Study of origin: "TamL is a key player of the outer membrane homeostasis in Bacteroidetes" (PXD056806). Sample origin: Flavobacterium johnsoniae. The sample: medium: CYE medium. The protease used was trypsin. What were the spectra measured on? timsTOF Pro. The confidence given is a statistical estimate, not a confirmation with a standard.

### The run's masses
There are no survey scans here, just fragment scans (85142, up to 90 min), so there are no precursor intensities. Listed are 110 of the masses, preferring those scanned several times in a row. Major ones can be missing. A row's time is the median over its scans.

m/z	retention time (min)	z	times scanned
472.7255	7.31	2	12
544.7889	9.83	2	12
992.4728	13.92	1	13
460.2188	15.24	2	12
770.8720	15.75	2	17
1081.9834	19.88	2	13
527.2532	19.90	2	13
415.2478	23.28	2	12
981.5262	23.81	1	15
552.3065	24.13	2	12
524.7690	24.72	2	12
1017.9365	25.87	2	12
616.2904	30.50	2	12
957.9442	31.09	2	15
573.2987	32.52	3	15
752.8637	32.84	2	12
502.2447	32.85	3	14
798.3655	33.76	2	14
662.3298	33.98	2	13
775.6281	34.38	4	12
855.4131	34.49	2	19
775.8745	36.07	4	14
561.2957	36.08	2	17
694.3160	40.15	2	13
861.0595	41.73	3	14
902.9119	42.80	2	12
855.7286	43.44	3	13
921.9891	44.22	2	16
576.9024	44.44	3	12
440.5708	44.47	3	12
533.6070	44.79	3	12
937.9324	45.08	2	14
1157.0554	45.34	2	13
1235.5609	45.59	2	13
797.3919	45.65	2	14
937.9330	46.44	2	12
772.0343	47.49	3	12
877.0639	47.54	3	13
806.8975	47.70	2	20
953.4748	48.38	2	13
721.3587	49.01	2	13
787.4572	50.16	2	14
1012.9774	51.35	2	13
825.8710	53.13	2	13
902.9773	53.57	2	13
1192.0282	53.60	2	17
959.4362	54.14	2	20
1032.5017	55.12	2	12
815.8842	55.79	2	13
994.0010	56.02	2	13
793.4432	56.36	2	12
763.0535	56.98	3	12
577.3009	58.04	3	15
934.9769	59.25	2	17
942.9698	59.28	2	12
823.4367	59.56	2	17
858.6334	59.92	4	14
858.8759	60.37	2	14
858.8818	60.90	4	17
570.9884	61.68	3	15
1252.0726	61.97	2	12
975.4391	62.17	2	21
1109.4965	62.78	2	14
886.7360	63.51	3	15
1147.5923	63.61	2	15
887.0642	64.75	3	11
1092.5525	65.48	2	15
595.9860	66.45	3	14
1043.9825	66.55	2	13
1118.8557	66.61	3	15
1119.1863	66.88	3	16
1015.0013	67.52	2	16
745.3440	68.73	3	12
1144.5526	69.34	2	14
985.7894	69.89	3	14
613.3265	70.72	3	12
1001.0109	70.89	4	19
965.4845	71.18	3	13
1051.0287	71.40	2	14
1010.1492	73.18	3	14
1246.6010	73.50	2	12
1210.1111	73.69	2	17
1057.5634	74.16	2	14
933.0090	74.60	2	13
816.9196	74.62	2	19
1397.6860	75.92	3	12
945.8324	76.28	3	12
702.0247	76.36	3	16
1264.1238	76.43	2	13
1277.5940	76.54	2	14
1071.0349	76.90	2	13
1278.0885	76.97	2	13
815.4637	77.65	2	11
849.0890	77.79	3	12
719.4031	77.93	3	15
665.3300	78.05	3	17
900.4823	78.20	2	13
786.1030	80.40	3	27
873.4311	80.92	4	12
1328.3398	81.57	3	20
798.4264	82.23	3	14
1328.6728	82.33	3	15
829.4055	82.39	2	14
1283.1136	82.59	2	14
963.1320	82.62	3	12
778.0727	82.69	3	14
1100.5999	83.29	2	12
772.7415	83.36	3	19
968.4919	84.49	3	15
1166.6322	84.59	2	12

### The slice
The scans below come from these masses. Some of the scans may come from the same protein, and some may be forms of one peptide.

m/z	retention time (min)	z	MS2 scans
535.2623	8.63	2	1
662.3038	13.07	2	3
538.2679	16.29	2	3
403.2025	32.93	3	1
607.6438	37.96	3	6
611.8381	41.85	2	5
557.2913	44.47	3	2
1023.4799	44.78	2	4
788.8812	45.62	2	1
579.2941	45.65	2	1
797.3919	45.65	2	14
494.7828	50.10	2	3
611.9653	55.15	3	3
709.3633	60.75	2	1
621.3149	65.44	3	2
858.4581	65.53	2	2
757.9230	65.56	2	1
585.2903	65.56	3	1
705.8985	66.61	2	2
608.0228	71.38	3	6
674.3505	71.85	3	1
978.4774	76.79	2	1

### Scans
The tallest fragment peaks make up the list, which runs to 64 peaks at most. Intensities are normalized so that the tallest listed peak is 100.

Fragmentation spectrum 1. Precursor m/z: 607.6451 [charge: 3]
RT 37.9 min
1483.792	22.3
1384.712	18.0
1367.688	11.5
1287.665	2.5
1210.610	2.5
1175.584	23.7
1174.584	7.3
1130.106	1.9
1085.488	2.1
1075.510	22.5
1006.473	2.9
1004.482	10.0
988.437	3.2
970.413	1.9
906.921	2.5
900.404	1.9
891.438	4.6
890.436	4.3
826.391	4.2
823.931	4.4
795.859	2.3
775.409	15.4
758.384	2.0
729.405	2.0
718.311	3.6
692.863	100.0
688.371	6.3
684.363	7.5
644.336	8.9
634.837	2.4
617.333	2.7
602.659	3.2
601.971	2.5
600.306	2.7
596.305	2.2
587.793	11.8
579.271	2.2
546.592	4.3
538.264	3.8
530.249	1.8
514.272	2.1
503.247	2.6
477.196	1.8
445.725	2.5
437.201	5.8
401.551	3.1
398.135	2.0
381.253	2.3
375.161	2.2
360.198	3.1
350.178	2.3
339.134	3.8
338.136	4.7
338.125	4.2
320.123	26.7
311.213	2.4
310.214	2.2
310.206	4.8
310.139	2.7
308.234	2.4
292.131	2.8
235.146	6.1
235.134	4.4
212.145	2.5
Interpreted peaks: y5 = 617.33 | y6 +A = 688.37 | y7 +S = 775.41 | y8 +D = 890.44 | y8++ = 445.73 | y9 +N = 1004.48 | y10 +A = 1075.51 | y10++ = 538.26 | y11 +V = 1174.58 | y11++ = 587.79 | y12 +L = 1287.67 | y12++ = 644.34 | y13 +P = 1384.71 | y13++ = 692.86 | y14 +V = 1483.79 | y15++ +Y = 823.93 | b3 +SSY = 338.14 | b4 +V = 437.20 | y5-NH3 = 600.31 | y7-NH3 = 758.38 | y11-NH3++ = 579.27 | y13-NH3 = 1367.69 | b3-H2O = 320.12 | a3 = 310.14 | prec-NH3+++ = 601.97 | int. VPL = 310.21 | int. PLVA = 381.25 | y8 isotope = 891.44
Shortlist: {"SSYVPLVANDSAENKAR": "99%"}
Source protein: Chemotaxis protein MotB (SAMN05444388_11065, A0A1M5SNU0)

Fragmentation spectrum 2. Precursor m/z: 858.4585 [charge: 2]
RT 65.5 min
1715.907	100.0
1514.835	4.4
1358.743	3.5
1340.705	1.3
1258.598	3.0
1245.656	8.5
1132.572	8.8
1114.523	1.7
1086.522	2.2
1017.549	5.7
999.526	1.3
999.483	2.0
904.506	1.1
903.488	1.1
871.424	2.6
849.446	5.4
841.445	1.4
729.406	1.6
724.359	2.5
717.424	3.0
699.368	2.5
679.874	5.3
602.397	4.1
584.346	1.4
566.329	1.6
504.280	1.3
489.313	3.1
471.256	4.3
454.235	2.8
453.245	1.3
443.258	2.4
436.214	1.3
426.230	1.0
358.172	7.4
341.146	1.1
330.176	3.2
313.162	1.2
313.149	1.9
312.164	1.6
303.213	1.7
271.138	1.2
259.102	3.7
Interpreted peaks: y2 +KR = 303.21 | y4 +SV = 489.31 | y5 +L = 602.40 | y6 +D = 717.42 | y8 +NW = 1017.55 | y9 +D = 1132.57 | y10 +L = 1245.66 | y11 +I = 1358.74 | y11++ = 679.87 | y12++ +V = 729.41 | y13 +G = 1514.84 | b3 +SNG = 259.10 | b4 +V = 358.17 | b5 +I = 471.26 | b6 +L = 584.35 | b7 +D = 699.37 | b9 +NW = 999.48 | b10 +D = 1114.52 | y8-H2O = 999.53 | b4-NH3 = 341.15 | b5-H2O = 453.25 | b5-NH3 = 454.24 | b6-H2O = 566.33 | a4 = 330.18 | a5 = 443.26 | a10 = 1086.52 | prec-H2O++ = 849.45 | prec = 1715.91 | int. NGV = 271.14
Shortlist: {"SNGVILDNWDLSVKR": "99%"}
Source protein: Chemotaxis protein MotB (SAMN05444388_11065, A0A1M5SNU0)

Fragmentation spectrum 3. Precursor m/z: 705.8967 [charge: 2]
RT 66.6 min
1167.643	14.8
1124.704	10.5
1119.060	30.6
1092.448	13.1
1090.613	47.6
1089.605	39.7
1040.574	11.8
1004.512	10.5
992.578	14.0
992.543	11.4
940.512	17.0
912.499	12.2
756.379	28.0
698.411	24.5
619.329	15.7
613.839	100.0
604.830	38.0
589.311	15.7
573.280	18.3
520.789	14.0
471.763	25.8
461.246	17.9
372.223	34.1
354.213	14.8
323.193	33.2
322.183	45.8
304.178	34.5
Interpreted peaks: y3 +QPK = 372.22 | y6 +NIV = 698.41 | y8 +FF = 992.54 | y9 +P = 1089.61 | y10++ +H = 613.84 | b3 +ALH = 322.18 | b8 = 940.51 | b10 +VQ = 1167.64 | y3-H2O = 354.21 | b3-H2O = 304.18 | a8 = 912.50 | y9 isotope = 1090.61
Shortlist: {"ALHPFFNIVQPK": "99%"}
Source protein: Glycoside hydrolase family 92 (Fjoh_2358, A5FHD9)

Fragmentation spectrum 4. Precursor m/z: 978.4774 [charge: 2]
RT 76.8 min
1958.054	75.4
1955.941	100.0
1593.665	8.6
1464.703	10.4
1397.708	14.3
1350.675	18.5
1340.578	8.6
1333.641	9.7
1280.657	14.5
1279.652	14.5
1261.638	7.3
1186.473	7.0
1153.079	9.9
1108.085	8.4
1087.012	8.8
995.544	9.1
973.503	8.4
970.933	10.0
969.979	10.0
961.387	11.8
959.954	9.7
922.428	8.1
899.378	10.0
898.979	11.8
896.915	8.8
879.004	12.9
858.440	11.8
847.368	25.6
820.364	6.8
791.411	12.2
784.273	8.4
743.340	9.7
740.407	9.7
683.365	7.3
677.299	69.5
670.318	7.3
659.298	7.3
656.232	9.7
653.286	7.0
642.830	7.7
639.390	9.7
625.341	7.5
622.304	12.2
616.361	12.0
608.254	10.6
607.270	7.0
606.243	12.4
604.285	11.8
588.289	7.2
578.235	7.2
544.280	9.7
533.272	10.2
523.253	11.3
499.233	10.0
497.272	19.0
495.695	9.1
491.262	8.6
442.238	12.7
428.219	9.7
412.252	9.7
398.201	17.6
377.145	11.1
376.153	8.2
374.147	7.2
Interpreted peaks: y5 = 616.36 | y11 = 1279.65 | y12 +A = 1350.68 | b3 +DPY = 376.15 | b6 +MVA = 677.30 | b12 = 1340.58 | y11-H2O = 1261.64 | y12-NH3 = 1333.64 | b6-H2O = 659.30 | prec-NH3++ = 969.98 | prec = 1955.94 | y11 isotope = 1280.66
Shortlist: {"DPYMVAGNDTYINELLK": "90%"}
Source protein: Periplasmic binding protein (Fjoh_2323, A5FHG5)

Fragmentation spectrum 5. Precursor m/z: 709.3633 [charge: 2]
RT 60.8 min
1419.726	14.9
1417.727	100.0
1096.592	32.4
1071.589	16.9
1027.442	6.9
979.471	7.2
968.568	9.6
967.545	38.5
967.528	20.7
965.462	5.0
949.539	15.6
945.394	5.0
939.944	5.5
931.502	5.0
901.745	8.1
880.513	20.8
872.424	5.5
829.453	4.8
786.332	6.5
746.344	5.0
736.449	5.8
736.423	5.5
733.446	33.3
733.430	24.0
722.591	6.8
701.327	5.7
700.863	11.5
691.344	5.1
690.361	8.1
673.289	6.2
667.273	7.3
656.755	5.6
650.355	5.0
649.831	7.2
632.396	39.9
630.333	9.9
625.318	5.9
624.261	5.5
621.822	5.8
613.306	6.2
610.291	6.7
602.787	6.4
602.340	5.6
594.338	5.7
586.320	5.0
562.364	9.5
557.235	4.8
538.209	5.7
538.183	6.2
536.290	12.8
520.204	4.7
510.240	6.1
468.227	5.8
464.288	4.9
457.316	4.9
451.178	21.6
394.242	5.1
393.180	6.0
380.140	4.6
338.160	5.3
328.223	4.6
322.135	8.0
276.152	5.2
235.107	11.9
Interpreted peaks: y6 = 632.40 | y7 +T = 733.45 | y8 +F = 880.51 | y9 +S = 967.55 | y10 +E = 1096.59 | y11++ +Y = 630.33 | b3 +TGY = 322.14 | b4 +E = 451.18 | b5 +S = 538.21 | b7 +FT = 786.33 | y9-H2O = 949.54 | y11-NH3++ = 621.82 | y12-H2O++ = 649.83 | b5-H2O = 520.20 | b6-H2O = 667.27 | b10-H2O = 1027.44 | prec-NH3++ = 700.86 | prec = 1417.73 | int. TII = 328.22
Shortlist: {"TGYESFTASTIIK": "99%"}
Source protein: ADP-dependent (S)-NAD(P)H-hydrate dehydratase (nnrD, A5FGT0)

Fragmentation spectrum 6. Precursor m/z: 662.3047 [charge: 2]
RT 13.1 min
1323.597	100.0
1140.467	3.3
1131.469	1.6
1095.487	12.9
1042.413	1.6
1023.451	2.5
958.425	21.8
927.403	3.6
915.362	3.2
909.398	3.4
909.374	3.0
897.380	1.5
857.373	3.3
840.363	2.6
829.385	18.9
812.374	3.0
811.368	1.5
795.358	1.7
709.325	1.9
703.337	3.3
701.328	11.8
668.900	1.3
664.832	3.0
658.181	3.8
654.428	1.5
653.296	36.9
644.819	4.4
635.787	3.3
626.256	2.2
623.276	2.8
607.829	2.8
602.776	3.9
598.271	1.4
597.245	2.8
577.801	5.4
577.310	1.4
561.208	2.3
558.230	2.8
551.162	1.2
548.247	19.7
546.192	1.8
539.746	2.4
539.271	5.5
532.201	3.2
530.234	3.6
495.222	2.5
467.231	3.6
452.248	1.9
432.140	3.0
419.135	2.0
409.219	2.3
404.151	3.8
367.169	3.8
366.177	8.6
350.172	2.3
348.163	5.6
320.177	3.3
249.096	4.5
Interpreted peaks: y3 +YAR = 409.22 | y5 +YE = 701.33 | y6 +Q = 829.39 | y7 +E = 958.43 | y8 +H = 1095.49 | y8++ = 548.25 | b3 +EVH = 366.18 | b4 +E = 495.22 | b5 +Q = 623.28 | y6-H2O = 811.37 | b3-H2O = 348.16 | b7-H2O = 897.38 | b9-H2O = 1131.47 | prec-H2O++ = 653.30 | prec = 1323.60 | int. HEQY = 558.23
Shortlist: {"EVHEQYEYAR": "99%"}
Source protein: 2TM domain-containing protein (SAMN05444388_101472, A0A1M6QVA5)

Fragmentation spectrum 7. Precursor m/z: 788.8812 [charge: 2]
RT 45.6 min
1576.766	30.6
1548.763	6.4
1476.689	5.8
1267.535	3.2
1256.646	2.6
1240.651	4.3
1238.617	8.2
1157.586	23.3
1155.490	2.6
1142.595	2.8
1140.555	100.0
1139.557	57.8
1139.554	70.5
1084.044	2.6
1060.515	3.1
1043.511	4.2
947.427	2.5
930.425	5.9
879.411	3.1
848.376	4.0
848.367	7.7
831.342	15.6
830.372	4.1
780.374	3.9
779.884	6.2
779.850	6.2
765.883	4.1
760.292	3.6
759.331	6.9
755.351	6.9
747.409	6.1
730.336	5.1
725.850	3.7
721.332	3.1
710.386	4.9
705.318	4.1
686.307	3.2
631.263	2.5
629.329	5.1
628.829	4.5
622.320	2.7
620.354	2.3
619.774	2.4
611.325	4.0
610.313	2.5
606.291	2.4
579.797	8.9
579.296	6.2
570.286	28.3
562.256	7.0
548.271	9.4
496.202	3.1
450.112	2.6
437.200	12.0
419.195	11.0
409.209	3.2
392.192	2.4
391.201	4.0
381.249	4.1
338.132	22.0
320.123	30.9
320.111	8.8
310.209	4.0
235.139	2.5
Interpreted peaks: -
Shortlist: no confident match

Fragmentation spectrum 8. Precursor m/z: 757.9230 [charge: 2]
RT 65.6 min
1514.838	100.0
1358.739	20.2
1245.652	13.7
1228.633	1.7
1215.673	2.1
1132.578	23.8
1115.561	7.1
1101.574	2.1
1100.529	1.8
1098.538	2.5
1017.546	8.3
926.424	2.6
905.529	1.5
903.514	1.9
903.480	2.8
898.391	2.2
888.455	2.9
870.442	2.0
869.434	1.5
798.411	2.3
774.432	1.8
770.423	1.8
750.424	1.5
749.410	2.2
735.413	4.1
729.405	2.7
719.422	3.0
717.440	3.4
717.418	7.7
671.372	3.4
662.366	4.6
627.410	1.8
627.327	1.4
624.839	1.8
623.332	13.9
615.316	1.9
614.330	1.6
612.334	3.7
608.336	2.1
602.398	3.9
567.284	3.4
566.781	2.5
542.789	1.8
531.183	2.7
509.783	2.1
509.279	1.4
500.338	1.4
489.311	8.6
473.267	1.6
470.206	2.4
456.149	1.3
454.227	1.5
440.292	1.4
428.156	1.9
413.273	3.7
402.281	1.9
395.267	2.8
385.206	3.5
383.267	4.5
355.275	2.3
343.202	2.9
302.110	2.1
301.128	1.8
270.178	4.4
Compared with scan 2, this peptide measures about 201.07 Da lighter. Shared peaks include scan 2's y4, y5, y6, y8, y9, y10, y11 and y12++. Moved by the same mass: that scan's b5 to 270.18 (b3 here), b6 to 383.27 (b4 here), b9 to 798.41 (b7 here).
Interpreted peaks: y3 +VKR = 402.28 | y4 +S = 489.31 | y5 +L = 602.40 | y6 +D = 717.42 | y7 +W = 903.51 | y8 +N = 1017.55 | y8++ = 509.28 | y9 +D = 1132.58 | y9++ = 566.78 | y10 +L = 1245.65 | y10++ = 623.33 | y11 +I = 1358.74 | y12++ +V = 729.41 | b3 +GVI = 270.18 | b4 +L = 383.27 | b6 +DN = 612.33 | b7 +W = 798.41 | y9-NH3 = 1115.56 | y10-NH3 = 1228.63 | y10-H2O++ = 614.33 | y11-NH3++ = 671.37 | a7 = 770.42 | prec-NH3++ = 749.41 | prec = 1514.84 | int. NW = 301.13 | int. DNWD = 531.18 | y9++ isotope = 567.28
Shortlist: {"GVILDNWDLSVKR": "99%"}
Source protein: Chemotaxis protein MotB (SAMN05444388_11065, A0A1M5SNU0)

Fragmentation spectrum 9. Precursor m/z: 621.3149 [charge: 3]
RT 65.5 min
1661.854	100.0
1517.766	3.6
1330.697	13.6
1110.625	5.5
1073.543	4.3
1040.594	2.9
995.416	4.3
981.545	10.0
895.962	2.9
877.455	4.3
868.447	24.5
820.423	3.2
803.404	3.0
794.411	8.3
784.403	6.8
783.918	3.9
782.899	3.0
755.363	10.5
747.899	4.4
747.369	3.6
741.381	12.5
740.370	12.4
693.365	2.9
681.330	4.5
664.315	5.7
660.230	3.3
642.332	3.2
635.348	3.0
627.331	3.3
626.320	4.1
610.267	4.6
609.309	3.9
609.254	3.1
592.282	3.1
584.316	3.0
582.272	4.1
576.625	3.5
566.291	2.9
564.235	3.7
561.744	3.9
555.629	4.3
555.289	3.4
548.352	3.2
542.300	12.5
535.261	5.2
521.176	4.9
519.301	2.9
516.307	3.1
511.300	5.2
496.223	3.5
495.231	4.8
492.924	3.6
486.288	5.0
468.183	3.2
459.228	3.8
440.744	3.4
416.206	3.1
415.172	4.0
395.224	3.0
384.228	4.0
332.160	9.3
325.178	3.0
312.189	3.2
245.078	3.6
Interpreted peaks: y4 = 511.30 | y5 +D = 626.32 | y6 +E = 755.36 | y7 +L = 868.45 | y8 +L = 981.55 | y10++ +SV = 584.32 | y11 +Y = 1330.70 | y13++ +AY = 782.90 | y14 +P = 1661.85 | y15++ +E = 895.96 | y5-NH3 = 609.31 | int. ED = 245.08 | int. PAY = 332.16
Shortlist: {"AEPAYYSVLLEDHNIK": "99%"}
Source protein: Glycoside hydrolase family 92 (Fjoh_2358, A5FHD9)

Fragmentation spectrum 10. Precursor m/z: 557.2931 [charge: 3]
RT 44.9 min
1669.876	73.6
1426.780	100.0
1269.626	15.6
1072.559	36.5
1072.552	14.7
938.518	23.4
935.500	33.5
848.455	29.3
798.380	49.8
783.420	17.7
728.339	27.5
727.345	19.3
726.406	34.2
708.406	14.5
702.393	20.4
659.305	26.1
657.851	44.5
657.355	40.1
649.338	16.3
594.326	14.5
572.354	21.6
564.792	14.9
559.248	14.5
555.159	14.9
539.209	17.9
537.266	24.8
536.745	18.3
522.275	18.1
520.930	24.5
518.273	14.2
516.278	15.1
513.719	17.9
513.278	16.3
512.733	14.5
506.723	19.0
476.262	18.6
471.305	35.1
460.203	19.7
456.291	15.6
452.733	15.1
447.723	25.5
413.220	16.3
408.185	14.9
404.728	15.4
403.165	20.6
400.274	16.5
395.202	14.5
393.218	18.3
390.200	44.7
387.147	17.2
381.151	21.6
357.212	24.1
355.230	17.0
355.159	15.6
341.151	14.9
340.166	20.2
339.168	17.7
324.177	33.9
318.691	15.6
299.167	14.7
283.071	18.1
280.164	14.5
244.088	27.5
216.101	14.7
Interpreted peaks: y3 +PKR = 400.27 | y4 +A = 471.31 | y5 +T = 572.35 | y7 +FE = 848.46 | y8 +S = 935.50 | y9 +H = 1072.55 | y12++ +GAL = 657.36 | y13 +L = 1426.78 | b2 +DQ = 244.09 | b3-H2O = 339.17 | a2 = 216.10 | prec = 1669.88 | y12++ isotope = 657.85
Shortlist: {"DQLGALHSFETAPKR": "99%"}
Source protein: Periplasmic binding protein (Fjoh_2323, A5FHG5)

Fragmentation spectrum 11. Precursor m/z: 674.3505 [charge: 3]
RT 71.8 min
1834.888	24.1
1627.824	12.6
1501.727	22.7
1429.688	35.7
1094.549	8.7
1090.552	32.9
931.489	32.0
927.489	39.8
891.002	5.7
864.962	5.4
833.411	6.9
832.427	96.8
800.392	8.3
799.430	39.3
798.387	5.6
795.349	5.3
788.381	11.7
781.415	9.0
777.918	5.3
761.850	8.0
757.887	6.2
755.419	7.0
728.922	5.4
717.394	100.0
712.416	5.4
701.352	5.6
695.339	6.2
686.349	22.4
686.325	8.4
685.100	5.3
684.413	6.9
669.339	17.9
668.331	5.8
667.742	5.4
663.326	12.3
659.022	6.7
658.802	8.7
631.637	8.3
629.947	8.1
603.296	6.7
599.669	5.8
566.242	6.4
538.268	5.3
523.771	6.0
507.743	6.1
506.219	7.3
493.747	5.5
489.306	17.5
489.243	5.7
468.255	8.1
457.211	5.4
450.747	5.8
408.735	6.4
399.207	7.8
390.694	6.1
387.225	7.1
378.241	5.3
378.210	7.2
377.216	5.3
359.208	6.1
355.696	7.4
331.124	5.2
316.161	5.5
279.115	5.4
Interpreted peaks: y5 = 489.31 | y7 +PM = 717.39 | y8 +D = 832.43 | y9 +V = 931.49 | y10 +Y = 1094.55 | b3 +TDN = 331.12 | b6 +KNL = 686.35 | b7 +I = 799.43 | b8 +Q = 927.49 | b9 +Y = 1090.55 | b12++ +VDP = 701.35 | y11-NH3++ = 603.30 | b6-H2O = 668.33 | b7-H2O = 781.42 | b14-H2O = 1627.82 | int. PMIG = 399.21 | int. DPMI = 457.21
Shortlist: {"TDNKNLIQYVDPMIGTAK": "99%"}
Source protein: Glycoside hydrolase family 92 (Fjoh_2358, A5FHD9)

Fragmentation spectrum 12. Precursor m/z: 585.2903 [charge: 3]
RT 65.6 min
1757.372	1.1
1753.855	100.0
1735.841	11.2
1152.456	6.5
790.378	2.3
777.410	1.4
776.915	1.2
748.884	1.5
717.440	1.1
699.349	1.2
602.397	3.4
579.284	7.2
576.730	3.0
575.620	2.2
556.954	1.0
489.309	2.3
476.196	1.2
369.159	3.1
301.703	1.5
Interpreted peaks: y4 = 489.31 | y5 +L = 602.40 | y5++ = 301.70 | b10 = 1152.46 | b14++ = 790.38 | prec-H2O+++ = 579.28 | prec = 1753.86
Shortlist: {"SNGVILDNWDLSVKR and a calcium ion in place of two protons (+37.947 Da), position not fixed by the fragments": "40%"}
Source protein: Chemotaxis protein MotB (SAMN05444388_11065, A0A1M5SNU0), if the peptide is right

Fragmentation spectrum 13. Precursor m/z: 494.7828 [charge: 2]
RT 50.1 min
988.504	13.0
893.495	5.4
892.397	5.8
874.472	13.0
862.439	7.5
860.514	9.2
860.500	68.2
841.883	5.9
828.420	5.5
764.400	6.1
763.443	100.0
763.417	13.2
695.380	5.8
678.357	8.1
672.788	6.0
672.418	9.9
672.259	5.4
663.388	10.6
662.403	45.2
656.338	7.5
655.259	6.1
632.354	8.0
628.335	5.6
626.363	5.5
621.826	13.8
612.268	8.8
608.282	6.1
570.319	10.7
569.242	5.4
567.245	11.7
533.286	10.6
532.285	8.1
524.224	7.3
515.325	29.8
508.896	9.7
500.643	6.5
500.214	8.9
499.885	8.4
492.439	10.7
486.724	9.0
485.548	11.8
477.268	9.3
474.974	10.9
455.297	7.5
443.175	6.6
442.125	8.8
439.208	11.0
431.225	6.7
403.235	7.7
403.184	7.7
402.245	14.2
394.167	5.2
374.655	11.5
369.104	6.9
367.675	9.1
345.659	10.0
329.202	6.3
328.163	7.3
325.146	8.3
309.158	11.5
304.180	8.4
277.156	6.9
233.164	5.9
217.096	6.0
Interpreted peaks: y3 +INR = 402.25 | y4 +I = 515.33 | y5 +F = 662.40 | y6 +T = 763.44 | y7 +P = 860.50 | b4-H2O = 309.16
Shortlist: {"GAPTFIINR": "99%"}
Source protein: ADP-dependent (S)-NAD(P)H-hydrate dehydratase (nnrD, A5FGT0)

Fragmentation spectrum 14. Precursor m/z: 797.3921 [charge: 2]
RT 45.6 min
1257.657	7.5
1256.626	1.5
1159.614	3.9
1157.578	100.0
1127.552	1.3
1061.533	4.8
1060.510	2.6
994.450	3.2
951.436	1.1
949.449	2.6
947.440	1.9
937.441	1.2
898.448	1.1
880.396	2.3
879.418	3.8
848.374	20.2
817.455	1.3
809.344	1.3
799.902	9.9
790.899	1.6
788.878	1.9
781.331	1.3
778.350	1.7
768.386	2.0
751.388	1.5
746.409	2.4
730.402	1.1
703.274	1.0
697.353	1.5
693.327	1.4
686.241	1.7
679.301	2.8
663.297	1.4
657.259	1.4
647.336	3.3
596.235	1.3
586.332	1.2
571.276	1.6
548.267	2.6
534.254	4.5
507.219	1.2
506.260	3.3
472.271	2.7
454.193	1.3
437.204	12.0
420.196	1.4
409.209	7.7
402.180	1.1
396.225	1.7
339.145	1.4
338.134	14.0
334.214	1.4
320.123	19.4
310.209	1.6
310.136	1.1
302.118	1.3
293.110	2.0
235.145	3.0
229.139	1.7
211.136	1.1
Relative to scan 1, the neutral mass is about 227.14 Da lighter. Shared peaks include scan 1's b3 and b4. Shifted by that mass: that scan's y7 to 548.27 (y5 here), y8 to 663.30 (y6 here), y10 to 848.37 (y8 here), y11 to 947.44 (y9 here), y13 to 1157.58 (y11 here).
Interpreted peaks: y5 = 548.27 | y6 +D = 663.30 | y8 +AN = 848.37 | y9 +V = 947.44 | y11 +PL = 1157.58 | b3 +SSY = 338.13 | b4 +V = 437.20 | b5 +P = 534.25 | b6 +L = 647.34 | b7 +V = 746.41 | b8 +A = 817.46 | b3-H2O = 320.12 | a3 = 310.14 | a4 = 409.21 | a5 = 506.26 | prec-NH3++ = 788.88
Shortlist: {"SSYVPLVANDSAENK": "99%"}
Source protein: Chemotaxis protein MotB (SAMN05444388_11065, A0A1M5SNU0)

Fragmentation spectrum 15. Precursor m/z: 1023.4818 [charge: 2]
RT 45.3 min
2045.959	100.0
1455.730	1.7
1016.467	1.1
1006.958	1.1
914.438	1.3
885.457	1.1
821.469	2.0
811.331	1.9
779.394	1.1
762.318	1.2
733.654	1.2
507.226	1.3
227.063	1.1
Interpreted peaks: -
Shortlist: unknown

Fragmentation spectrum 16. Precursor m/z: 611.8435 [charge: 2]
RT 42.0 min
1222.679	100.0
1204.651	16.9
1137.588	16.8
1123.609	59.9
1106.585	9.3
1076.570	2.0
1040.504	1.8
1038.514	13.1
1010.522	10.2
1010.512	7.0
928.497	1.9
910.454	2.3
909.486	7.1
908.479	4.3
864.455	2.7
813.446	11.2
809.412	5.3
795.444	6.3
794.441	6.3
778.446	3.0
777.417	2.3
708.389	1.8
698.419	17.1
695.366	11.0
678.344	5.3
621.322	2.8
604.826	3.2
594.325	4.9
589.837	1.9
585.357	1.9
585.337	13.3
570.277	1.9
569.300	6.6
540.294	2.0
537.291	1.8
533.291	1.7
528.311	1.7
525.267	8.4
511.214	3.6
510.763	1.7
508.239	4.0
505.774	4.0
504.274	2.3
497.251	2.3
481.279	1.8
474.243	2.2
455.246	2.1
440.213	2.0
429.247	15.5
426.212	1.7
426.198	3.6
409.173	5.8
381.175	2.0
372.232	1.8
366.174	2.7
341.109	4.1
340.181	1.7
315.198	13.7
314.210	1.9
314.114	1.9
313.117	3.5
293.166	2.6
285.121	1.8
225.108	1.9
Interpreted peaks: y3 +PAK = 315.20 | y4 +N = 429.25 | y5 +V = 528.31 | y6 +G = 585.34 | y6++ = 293.17 | y7 +L = 698.42 | y8 +D[-18.0106] = 795.44 | y9 +N = 909.49 | y9++ = 455.25 | y10 +T = 1010.52 | y10++ = 505.77 | y11 +L = 1123.61 | b3 +VLT = 314.21 | b5 +ND[-18.0106] = 525.27 | b7 +LG = 695.37 | b8 +V = 794.44 | b9 +N = 908.48 | b11 +PA = 1076.57 | y10-NH3++ = 497.25 | y11-NH3 = 1106.59 | b5-NH3 = 508.24 | b6-NH3 = 621.32 | b7-NH3 = 678.34 | b8-NH3 = 777.42 | prec = 1222.68 | int. TND[-18.0106] = 313.12 | int. LTND[-18.0106] = 426.20
Shortlist: {"VLTND[-18.0106]LGVNPAK": "65%", "VLT[-18.0106]NDLGVNPAK": "15%"}
The site of the modification is ambiguous.
Source protein: Chemotaxis protein MotB (SAMN05444388_11065, A0A1M5SNU0)

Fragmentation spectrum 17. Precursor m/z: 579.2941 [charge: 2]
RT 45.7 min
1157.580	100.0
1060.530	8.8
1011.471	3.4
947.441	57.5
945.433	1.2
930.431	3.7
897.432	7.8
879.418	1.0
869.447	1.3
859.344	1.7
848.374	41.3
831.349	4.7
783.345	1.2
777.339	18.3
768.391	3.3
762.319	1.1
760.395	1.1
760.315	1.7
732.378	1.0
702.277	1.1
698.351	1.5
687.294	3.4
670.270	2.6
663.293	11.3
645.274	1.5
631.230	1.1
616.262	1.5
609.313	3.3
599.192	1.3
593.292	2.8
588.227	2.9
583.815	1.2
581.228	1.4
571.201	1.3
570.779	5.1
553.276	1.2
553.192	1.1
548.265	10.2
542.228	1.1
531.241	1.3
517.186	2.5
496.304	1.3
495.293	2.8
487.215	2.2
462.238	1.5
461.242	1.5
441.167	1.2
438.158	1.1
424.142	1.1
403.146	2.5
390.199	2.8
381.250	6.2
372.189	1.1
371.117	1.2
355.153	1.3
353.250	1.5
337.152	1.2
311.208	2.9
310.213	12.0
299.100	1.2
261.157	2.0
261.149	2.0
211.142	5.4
Compared with scan 14, the neutral mass is about 436.20 Da lighter. The peaks in common include scan 14's y5, y6, y8 and y9. Shifted by that mass: scan 14's b6 to 211.14 (b2 here), b7 to 310.21 (b3 here), b8 to 381.25 (b4 here).
Interpreted peaks: y2 +NK = 261.16 | y3 +E = 390.20 | y4 +A = 461.24 | y5 +S = 548.27 | y6 +D = 663.29 | y7 +N = 777.34 | y8 +A = 848.37 | y9 +V = 947.44 | y10 +L = 1060.53 | b2 +PL = 211.14 | b3 +V = 310.21 | b4 +A = 381.25 | b5 +N = 495.29 | b8 +DSA = 768.39 | b9 +E = 897.43 | b10 +N = 1011.47 | y3-H2O = 372.19 | y5-NH3 = 531.24 | y7-NH3 = 760.32 | y8-NH3 = 831.35 | b6-NH3 = 593.29 | b9-H2O = 879.42 | prec-NH3++ = 570.78 | prec = 1157.58 | int. DSAE = 403.15
Shortlist: {"PLVANDSAENK": "99%"}
Source protein: Chemotaxis protein MotB (SAMN05444388_11065, A0A1M5SNU0)

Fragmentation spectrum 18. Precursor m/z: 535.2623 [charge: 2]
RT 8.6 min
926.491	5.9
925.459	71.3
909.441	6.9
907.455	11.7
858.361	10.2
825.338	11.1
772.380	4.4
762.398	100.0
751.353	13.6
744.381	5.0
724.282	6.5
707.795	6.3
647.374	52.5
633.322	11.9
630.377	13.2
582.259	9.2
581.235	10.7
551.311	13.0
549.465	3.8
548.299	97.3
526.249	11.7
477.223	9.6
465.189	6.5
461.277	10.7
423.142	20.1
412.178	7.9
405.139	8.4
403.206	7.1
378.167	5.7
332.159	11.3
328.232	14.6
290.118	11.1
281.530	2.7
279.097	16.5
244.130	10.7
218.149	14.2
Interpreted peaks: y2 +AK = 218.15 | y4 +DK = 461.28 | y5 +S = 548.30 | y6 +V = 647.37 | y7 +D = 762.40 | y8 +Y = 925.46 | b7 = 724.28 | y3-H2O = 328.23 | y7-H2O = 744.38 | y8-H2O = 907.46 | b3-H2O = 290.12 | b4-H2O = 405.14 | prec-H2O++ = 526.25 | int. DK = 244.13 | int. YD = 279.10 | int. YDV = 378.17
Shortlist: {"GSYDVSDKAK": "99%"}
Source protein: Chemotaxis protein MotB (SAMN05444388_11065, A0A1M5SNU0)

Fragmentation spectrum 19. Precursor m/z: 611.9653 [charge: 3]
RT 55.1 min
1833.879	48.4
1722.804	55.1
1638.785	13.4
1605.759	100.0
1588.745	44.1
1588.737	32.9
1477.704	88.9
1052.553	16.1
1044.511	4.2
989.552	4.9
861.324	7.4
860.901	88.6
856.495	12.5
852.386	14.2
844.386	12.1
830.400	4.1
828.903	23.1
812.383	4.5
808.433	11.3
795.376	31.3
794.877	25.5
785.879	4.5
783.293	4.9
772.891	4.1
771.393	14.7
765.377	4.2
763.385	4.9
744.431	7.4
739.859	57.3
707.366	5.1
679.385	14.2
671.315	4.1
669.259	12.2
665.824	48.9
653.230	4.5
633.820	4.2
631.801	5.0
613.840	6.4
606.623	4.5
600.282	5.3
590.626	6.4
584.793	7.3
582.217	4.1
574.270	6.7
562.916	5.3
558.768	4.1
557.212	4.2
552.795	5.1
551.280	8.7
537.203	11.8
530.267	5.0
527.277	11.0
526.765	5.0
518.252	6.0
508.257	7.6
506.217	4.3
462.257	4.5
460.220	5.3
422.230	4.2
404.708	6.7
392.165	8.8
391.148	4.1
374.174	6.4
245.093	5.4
Interpreted peaks: y4 = 551.28 | y5 +K = 679.39 | y6 +E = 808.43 | y6++ = 404.71 | y8 +MI = 1052.55 | y10++ +YD = 665.82 | y11 +F = 1477.70 | y12 +Q = 1605.76 | y13++ +D = 860.90 | y13+++ = 574.27 | b13++ = 844.39 | y10-CH4SO++ = 633.82 | y12-NH3 = 1588.74 | y12-NH3++ = 794.88 | y13-CH4SO++ = 828.90 | y13-NH3++ = 852.39 | prec = 1833.88 | int. MIE = 374.17 | y12-NH3++ isotope = 795.38
Shortlist: {"IDQFYDMIEKEM[+15.9949]KK": "99%"}
Source protein: Chemotaxis protein MotB (SAMN05444388_11065, A0A1M5SNU0)

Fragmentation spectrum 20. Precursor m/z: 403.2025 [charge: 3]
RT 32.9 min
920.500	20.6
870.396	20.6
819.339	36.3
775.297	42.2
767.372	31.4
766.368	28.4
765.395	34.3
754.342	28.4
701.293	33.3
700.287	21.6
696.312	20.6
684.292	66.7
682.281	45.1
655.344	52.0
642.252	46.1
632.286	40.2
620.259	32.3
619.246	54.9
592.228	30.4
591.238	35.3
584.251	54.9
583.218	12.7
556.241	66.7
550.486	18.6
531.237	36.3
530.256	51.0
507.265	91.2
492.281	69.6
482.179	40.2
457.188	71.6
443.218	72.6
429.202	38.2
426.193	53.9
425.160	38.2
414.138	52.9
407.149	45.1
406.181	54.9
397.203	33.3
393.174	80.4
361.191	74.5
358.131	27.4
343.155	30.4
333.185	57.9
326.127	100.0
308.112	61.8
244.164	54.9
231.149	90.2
Interpreted peaks: y2 +PK = 244.16 | y4 +TF = 492.28 | y5 +Y = 655.34 | b9++ = 531.24 | y6-H2O = 765.40 | y6-NH3 = 766.37 | prec-H2O+++ = 397.20
Shortlist: {"VGMHQYTFPK": "90%"}
Source protein: Glycoside hydrolase family 92 (Fjoh_2358, A5FHD9)

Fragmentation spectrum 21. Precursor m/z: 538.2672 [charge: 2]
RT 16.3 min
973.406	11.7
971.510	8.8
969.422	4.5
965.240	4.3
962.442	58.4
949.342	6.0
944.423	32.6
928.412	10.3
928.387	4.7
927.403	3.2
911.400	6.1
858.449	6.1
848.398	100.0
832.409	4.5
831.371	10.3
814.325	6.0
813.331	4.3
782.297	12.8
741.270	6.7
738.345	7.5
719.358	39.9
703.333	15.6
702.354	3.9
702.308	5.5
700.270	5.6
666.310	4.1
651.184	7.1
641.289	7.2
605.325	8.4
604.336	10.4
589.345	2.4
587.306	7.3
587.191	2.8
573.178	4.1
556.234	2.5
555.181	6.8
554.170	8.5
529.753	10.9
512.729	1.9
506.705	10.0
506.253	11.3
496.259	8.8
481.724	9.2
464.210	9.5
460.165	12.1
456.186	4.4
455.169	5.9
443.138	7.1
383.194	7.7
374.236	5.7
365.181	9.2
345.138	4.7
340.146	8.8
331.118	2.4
Interpreted peaks: y3 +NKI = 374.24 | y5 +TE = 604.34 | y6 +D = 719.36 | y7 +E = 848.40 | y8 +N = 962.44 | y8++ = 481.72 | b8 = 944.42 | y5-NH3 = 587.31 | y7-NH3 = 831.37 | b3-NH3 = 340.15 | b4-NH3 = 455.17 | b5-NH3 = 556.23 | b8-NH3 = 927.40 | b8-NH3++ = 464.21 | prec-NH3++ = 529.75 | int. TEN = 345.14 | int. NEDT = 460.17
Shortlist: {"INEDTENKI": "99%"}
Source protein: 2TM domain-containing protein (SAMN05444388_101472, A0A1M6QVA5)

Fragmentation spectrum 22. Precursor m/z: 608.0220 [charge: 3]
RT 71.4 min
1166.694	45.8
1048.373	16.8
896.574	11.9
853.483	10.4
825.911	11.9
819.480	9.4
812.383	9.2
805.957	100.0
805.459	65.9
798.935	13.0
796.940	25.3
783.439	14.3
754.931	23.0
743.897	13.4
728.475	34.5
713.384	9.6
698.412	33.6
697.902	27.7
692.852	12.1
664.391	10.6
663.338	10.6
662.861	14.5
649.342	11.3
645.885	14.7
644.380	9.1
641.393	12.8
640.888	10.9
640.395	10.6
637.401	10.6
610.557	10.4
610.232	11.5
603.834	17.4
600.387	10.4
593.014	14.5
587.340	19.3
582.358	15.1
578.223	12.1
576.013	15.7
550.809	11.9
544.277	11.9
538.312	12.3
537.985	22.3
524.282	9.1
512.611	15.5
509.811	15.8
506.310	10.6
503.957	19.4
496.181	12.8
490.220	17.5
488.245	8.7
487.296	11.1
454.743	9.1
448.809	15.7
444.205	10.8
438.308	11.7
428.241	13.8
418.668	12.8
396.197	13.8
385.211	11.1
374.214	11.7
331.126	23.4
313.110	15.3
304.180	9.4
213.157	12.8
Interpreted peaks: y4 = 374.21 | y5 +I = 487.30 | y6 +L = 600.39 | y7 +K = 728.48 | y9 +PA = 896.57 | y12 +GVN = 1166.69 | y13++ +L = 640.40 | y14++ +D = 697.90 | y15++ +N = 754.93 | y16++ +T = 805.46 | b2 +VL = 213.16 | b7 = 713.38 | y16-NH3++ = 796.94 | y17-NH3++ = 853.48 | int. TND = 331.13 | int. LTND = 444.21 | y16++ isotope = 805.96
Shortlist: {"VLTNDLGVNPAKLIAAGR": "99%"}
Source protein: Chemotaxis protein MotB (SAMN05444388_11065, A0A1M5SNU0)

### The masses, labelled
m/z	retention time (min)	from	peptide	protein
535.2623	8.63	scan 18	GSYDVSDKAK	Chemotaxis protein MotB (A0A1M5SNU0)
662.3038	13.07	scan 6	EVHEQYEYAR	2TM domain-containing protein (A0A1M6QVA5)
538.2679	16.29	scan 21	INEDTENKI	2TM domain-containing protein (A0A1M6QVA5)
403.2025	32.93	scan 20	VGMHQYTFPK	Glycoside hydrolase family 92 (A5FHD9)
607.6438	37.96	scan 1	SSYVPLVANDSAENKAR	Chemotaxis protein MotB (A0A1M5SNU0)
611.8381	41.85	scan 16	VLTND[-18.0106]LGVNPAK (site uncertain)	Chemotaxis protein MotB (A0A1M5SNU0)
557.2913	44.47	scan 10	DQLGALHSFETAPKR	Periplasmic binding protein (A5FHG5)
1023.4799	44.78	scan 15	unknown	-
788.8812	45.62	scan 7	unknown	-
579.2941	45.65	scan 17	PLVANDSAENK	Chemotaxis protein MotB (A0A1M5SNU0)
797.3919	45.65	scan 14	SSYVPLVANDSAENK	Chemotaxis protein MotB (A0A1M5SNU0)
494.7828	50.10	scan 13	GAPTFIINR	nnrD
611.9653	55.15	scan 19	IDQFYDMIEKEM[+15.9949]KK	Chemotaxis protein MotB (A0A1M5SNU0)
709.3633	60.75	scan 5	TGYESFTASTIIK	nnrD
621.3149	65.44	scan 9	AEPAYYSVLLEDHNIK	Glycoside hydrolase family 92 (A5FHD9)
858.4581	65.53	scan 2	SNGVILDNWDLSVKR	Chemotaxis protein MotB (A0A1M5SNU0)
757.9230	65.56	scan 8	GVILDNWDLSVKR	Chemotaxis protein MotB (A0A1M5SNU0)
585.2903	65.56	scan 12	SNGVILDNWDLSVKR and a calcium ion in place of two protons (+37.947 Da), position not fixed by the fragments (only a guess)	Chemotaxis protein MotB (A0A1M5SNU0), if the peptide is right
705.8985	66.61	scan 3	ALHPFFNIVQPK	Glycoside hydrolase family 92 (A5FHD9)
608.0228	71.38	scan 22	VLTNDLGVNPAKLIAAGR	Chemotaxis protein MotB (A0A1M5SNU0)
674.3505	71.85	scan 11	TDNKNLIQYVDPMIGTAK	Glycoside hydrolase family 92 (A5FHD9)
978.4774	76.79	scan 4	DPYMVAGNDTYINELLK	Periplasmic binding protein (A5FHG5)

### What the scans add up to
- Scans 1, 2, 8, 14, 16, 17, 18, 19 and 22: 9 peptides of Chemotaxis protein MotB (SAMN05444388_11065, A0A1M5SNU0). These scans cover residues 154-163, 194-208, 215-249 and 261-274 of its 277 residues. Scan 12 may belong here too.
- Scans 3, 9, 11 and 20: 4 peptides of Glycoside hydrolase family 92 (Fjoh_2358, A5FHD9). These scans cover residues 30-47, 150-165, 174-183 and 396-407 of its 778 residues.
- Scans 4 and 10: 2 peptides of Periplasmic binding protein (Fjoh_2323, A5FHG5). These scans cover residues 6-20 and 162-178 of its 266 residues.
- Scans 5 and 13: 2 peptides of ADP-dependent (S)-NAD(P)H-hydrate dehydratase (nnrD, A5FGT0). These scans cover residues 193-201 and 259-271 of its 281 residues.
- Scans 6 and 21: 2 peptides of 2TM domain-containing protein (SAMN05444388_101472, A0A1M6QVA5). These scans cover residues 4-13 and 106-114 of its 114 residues.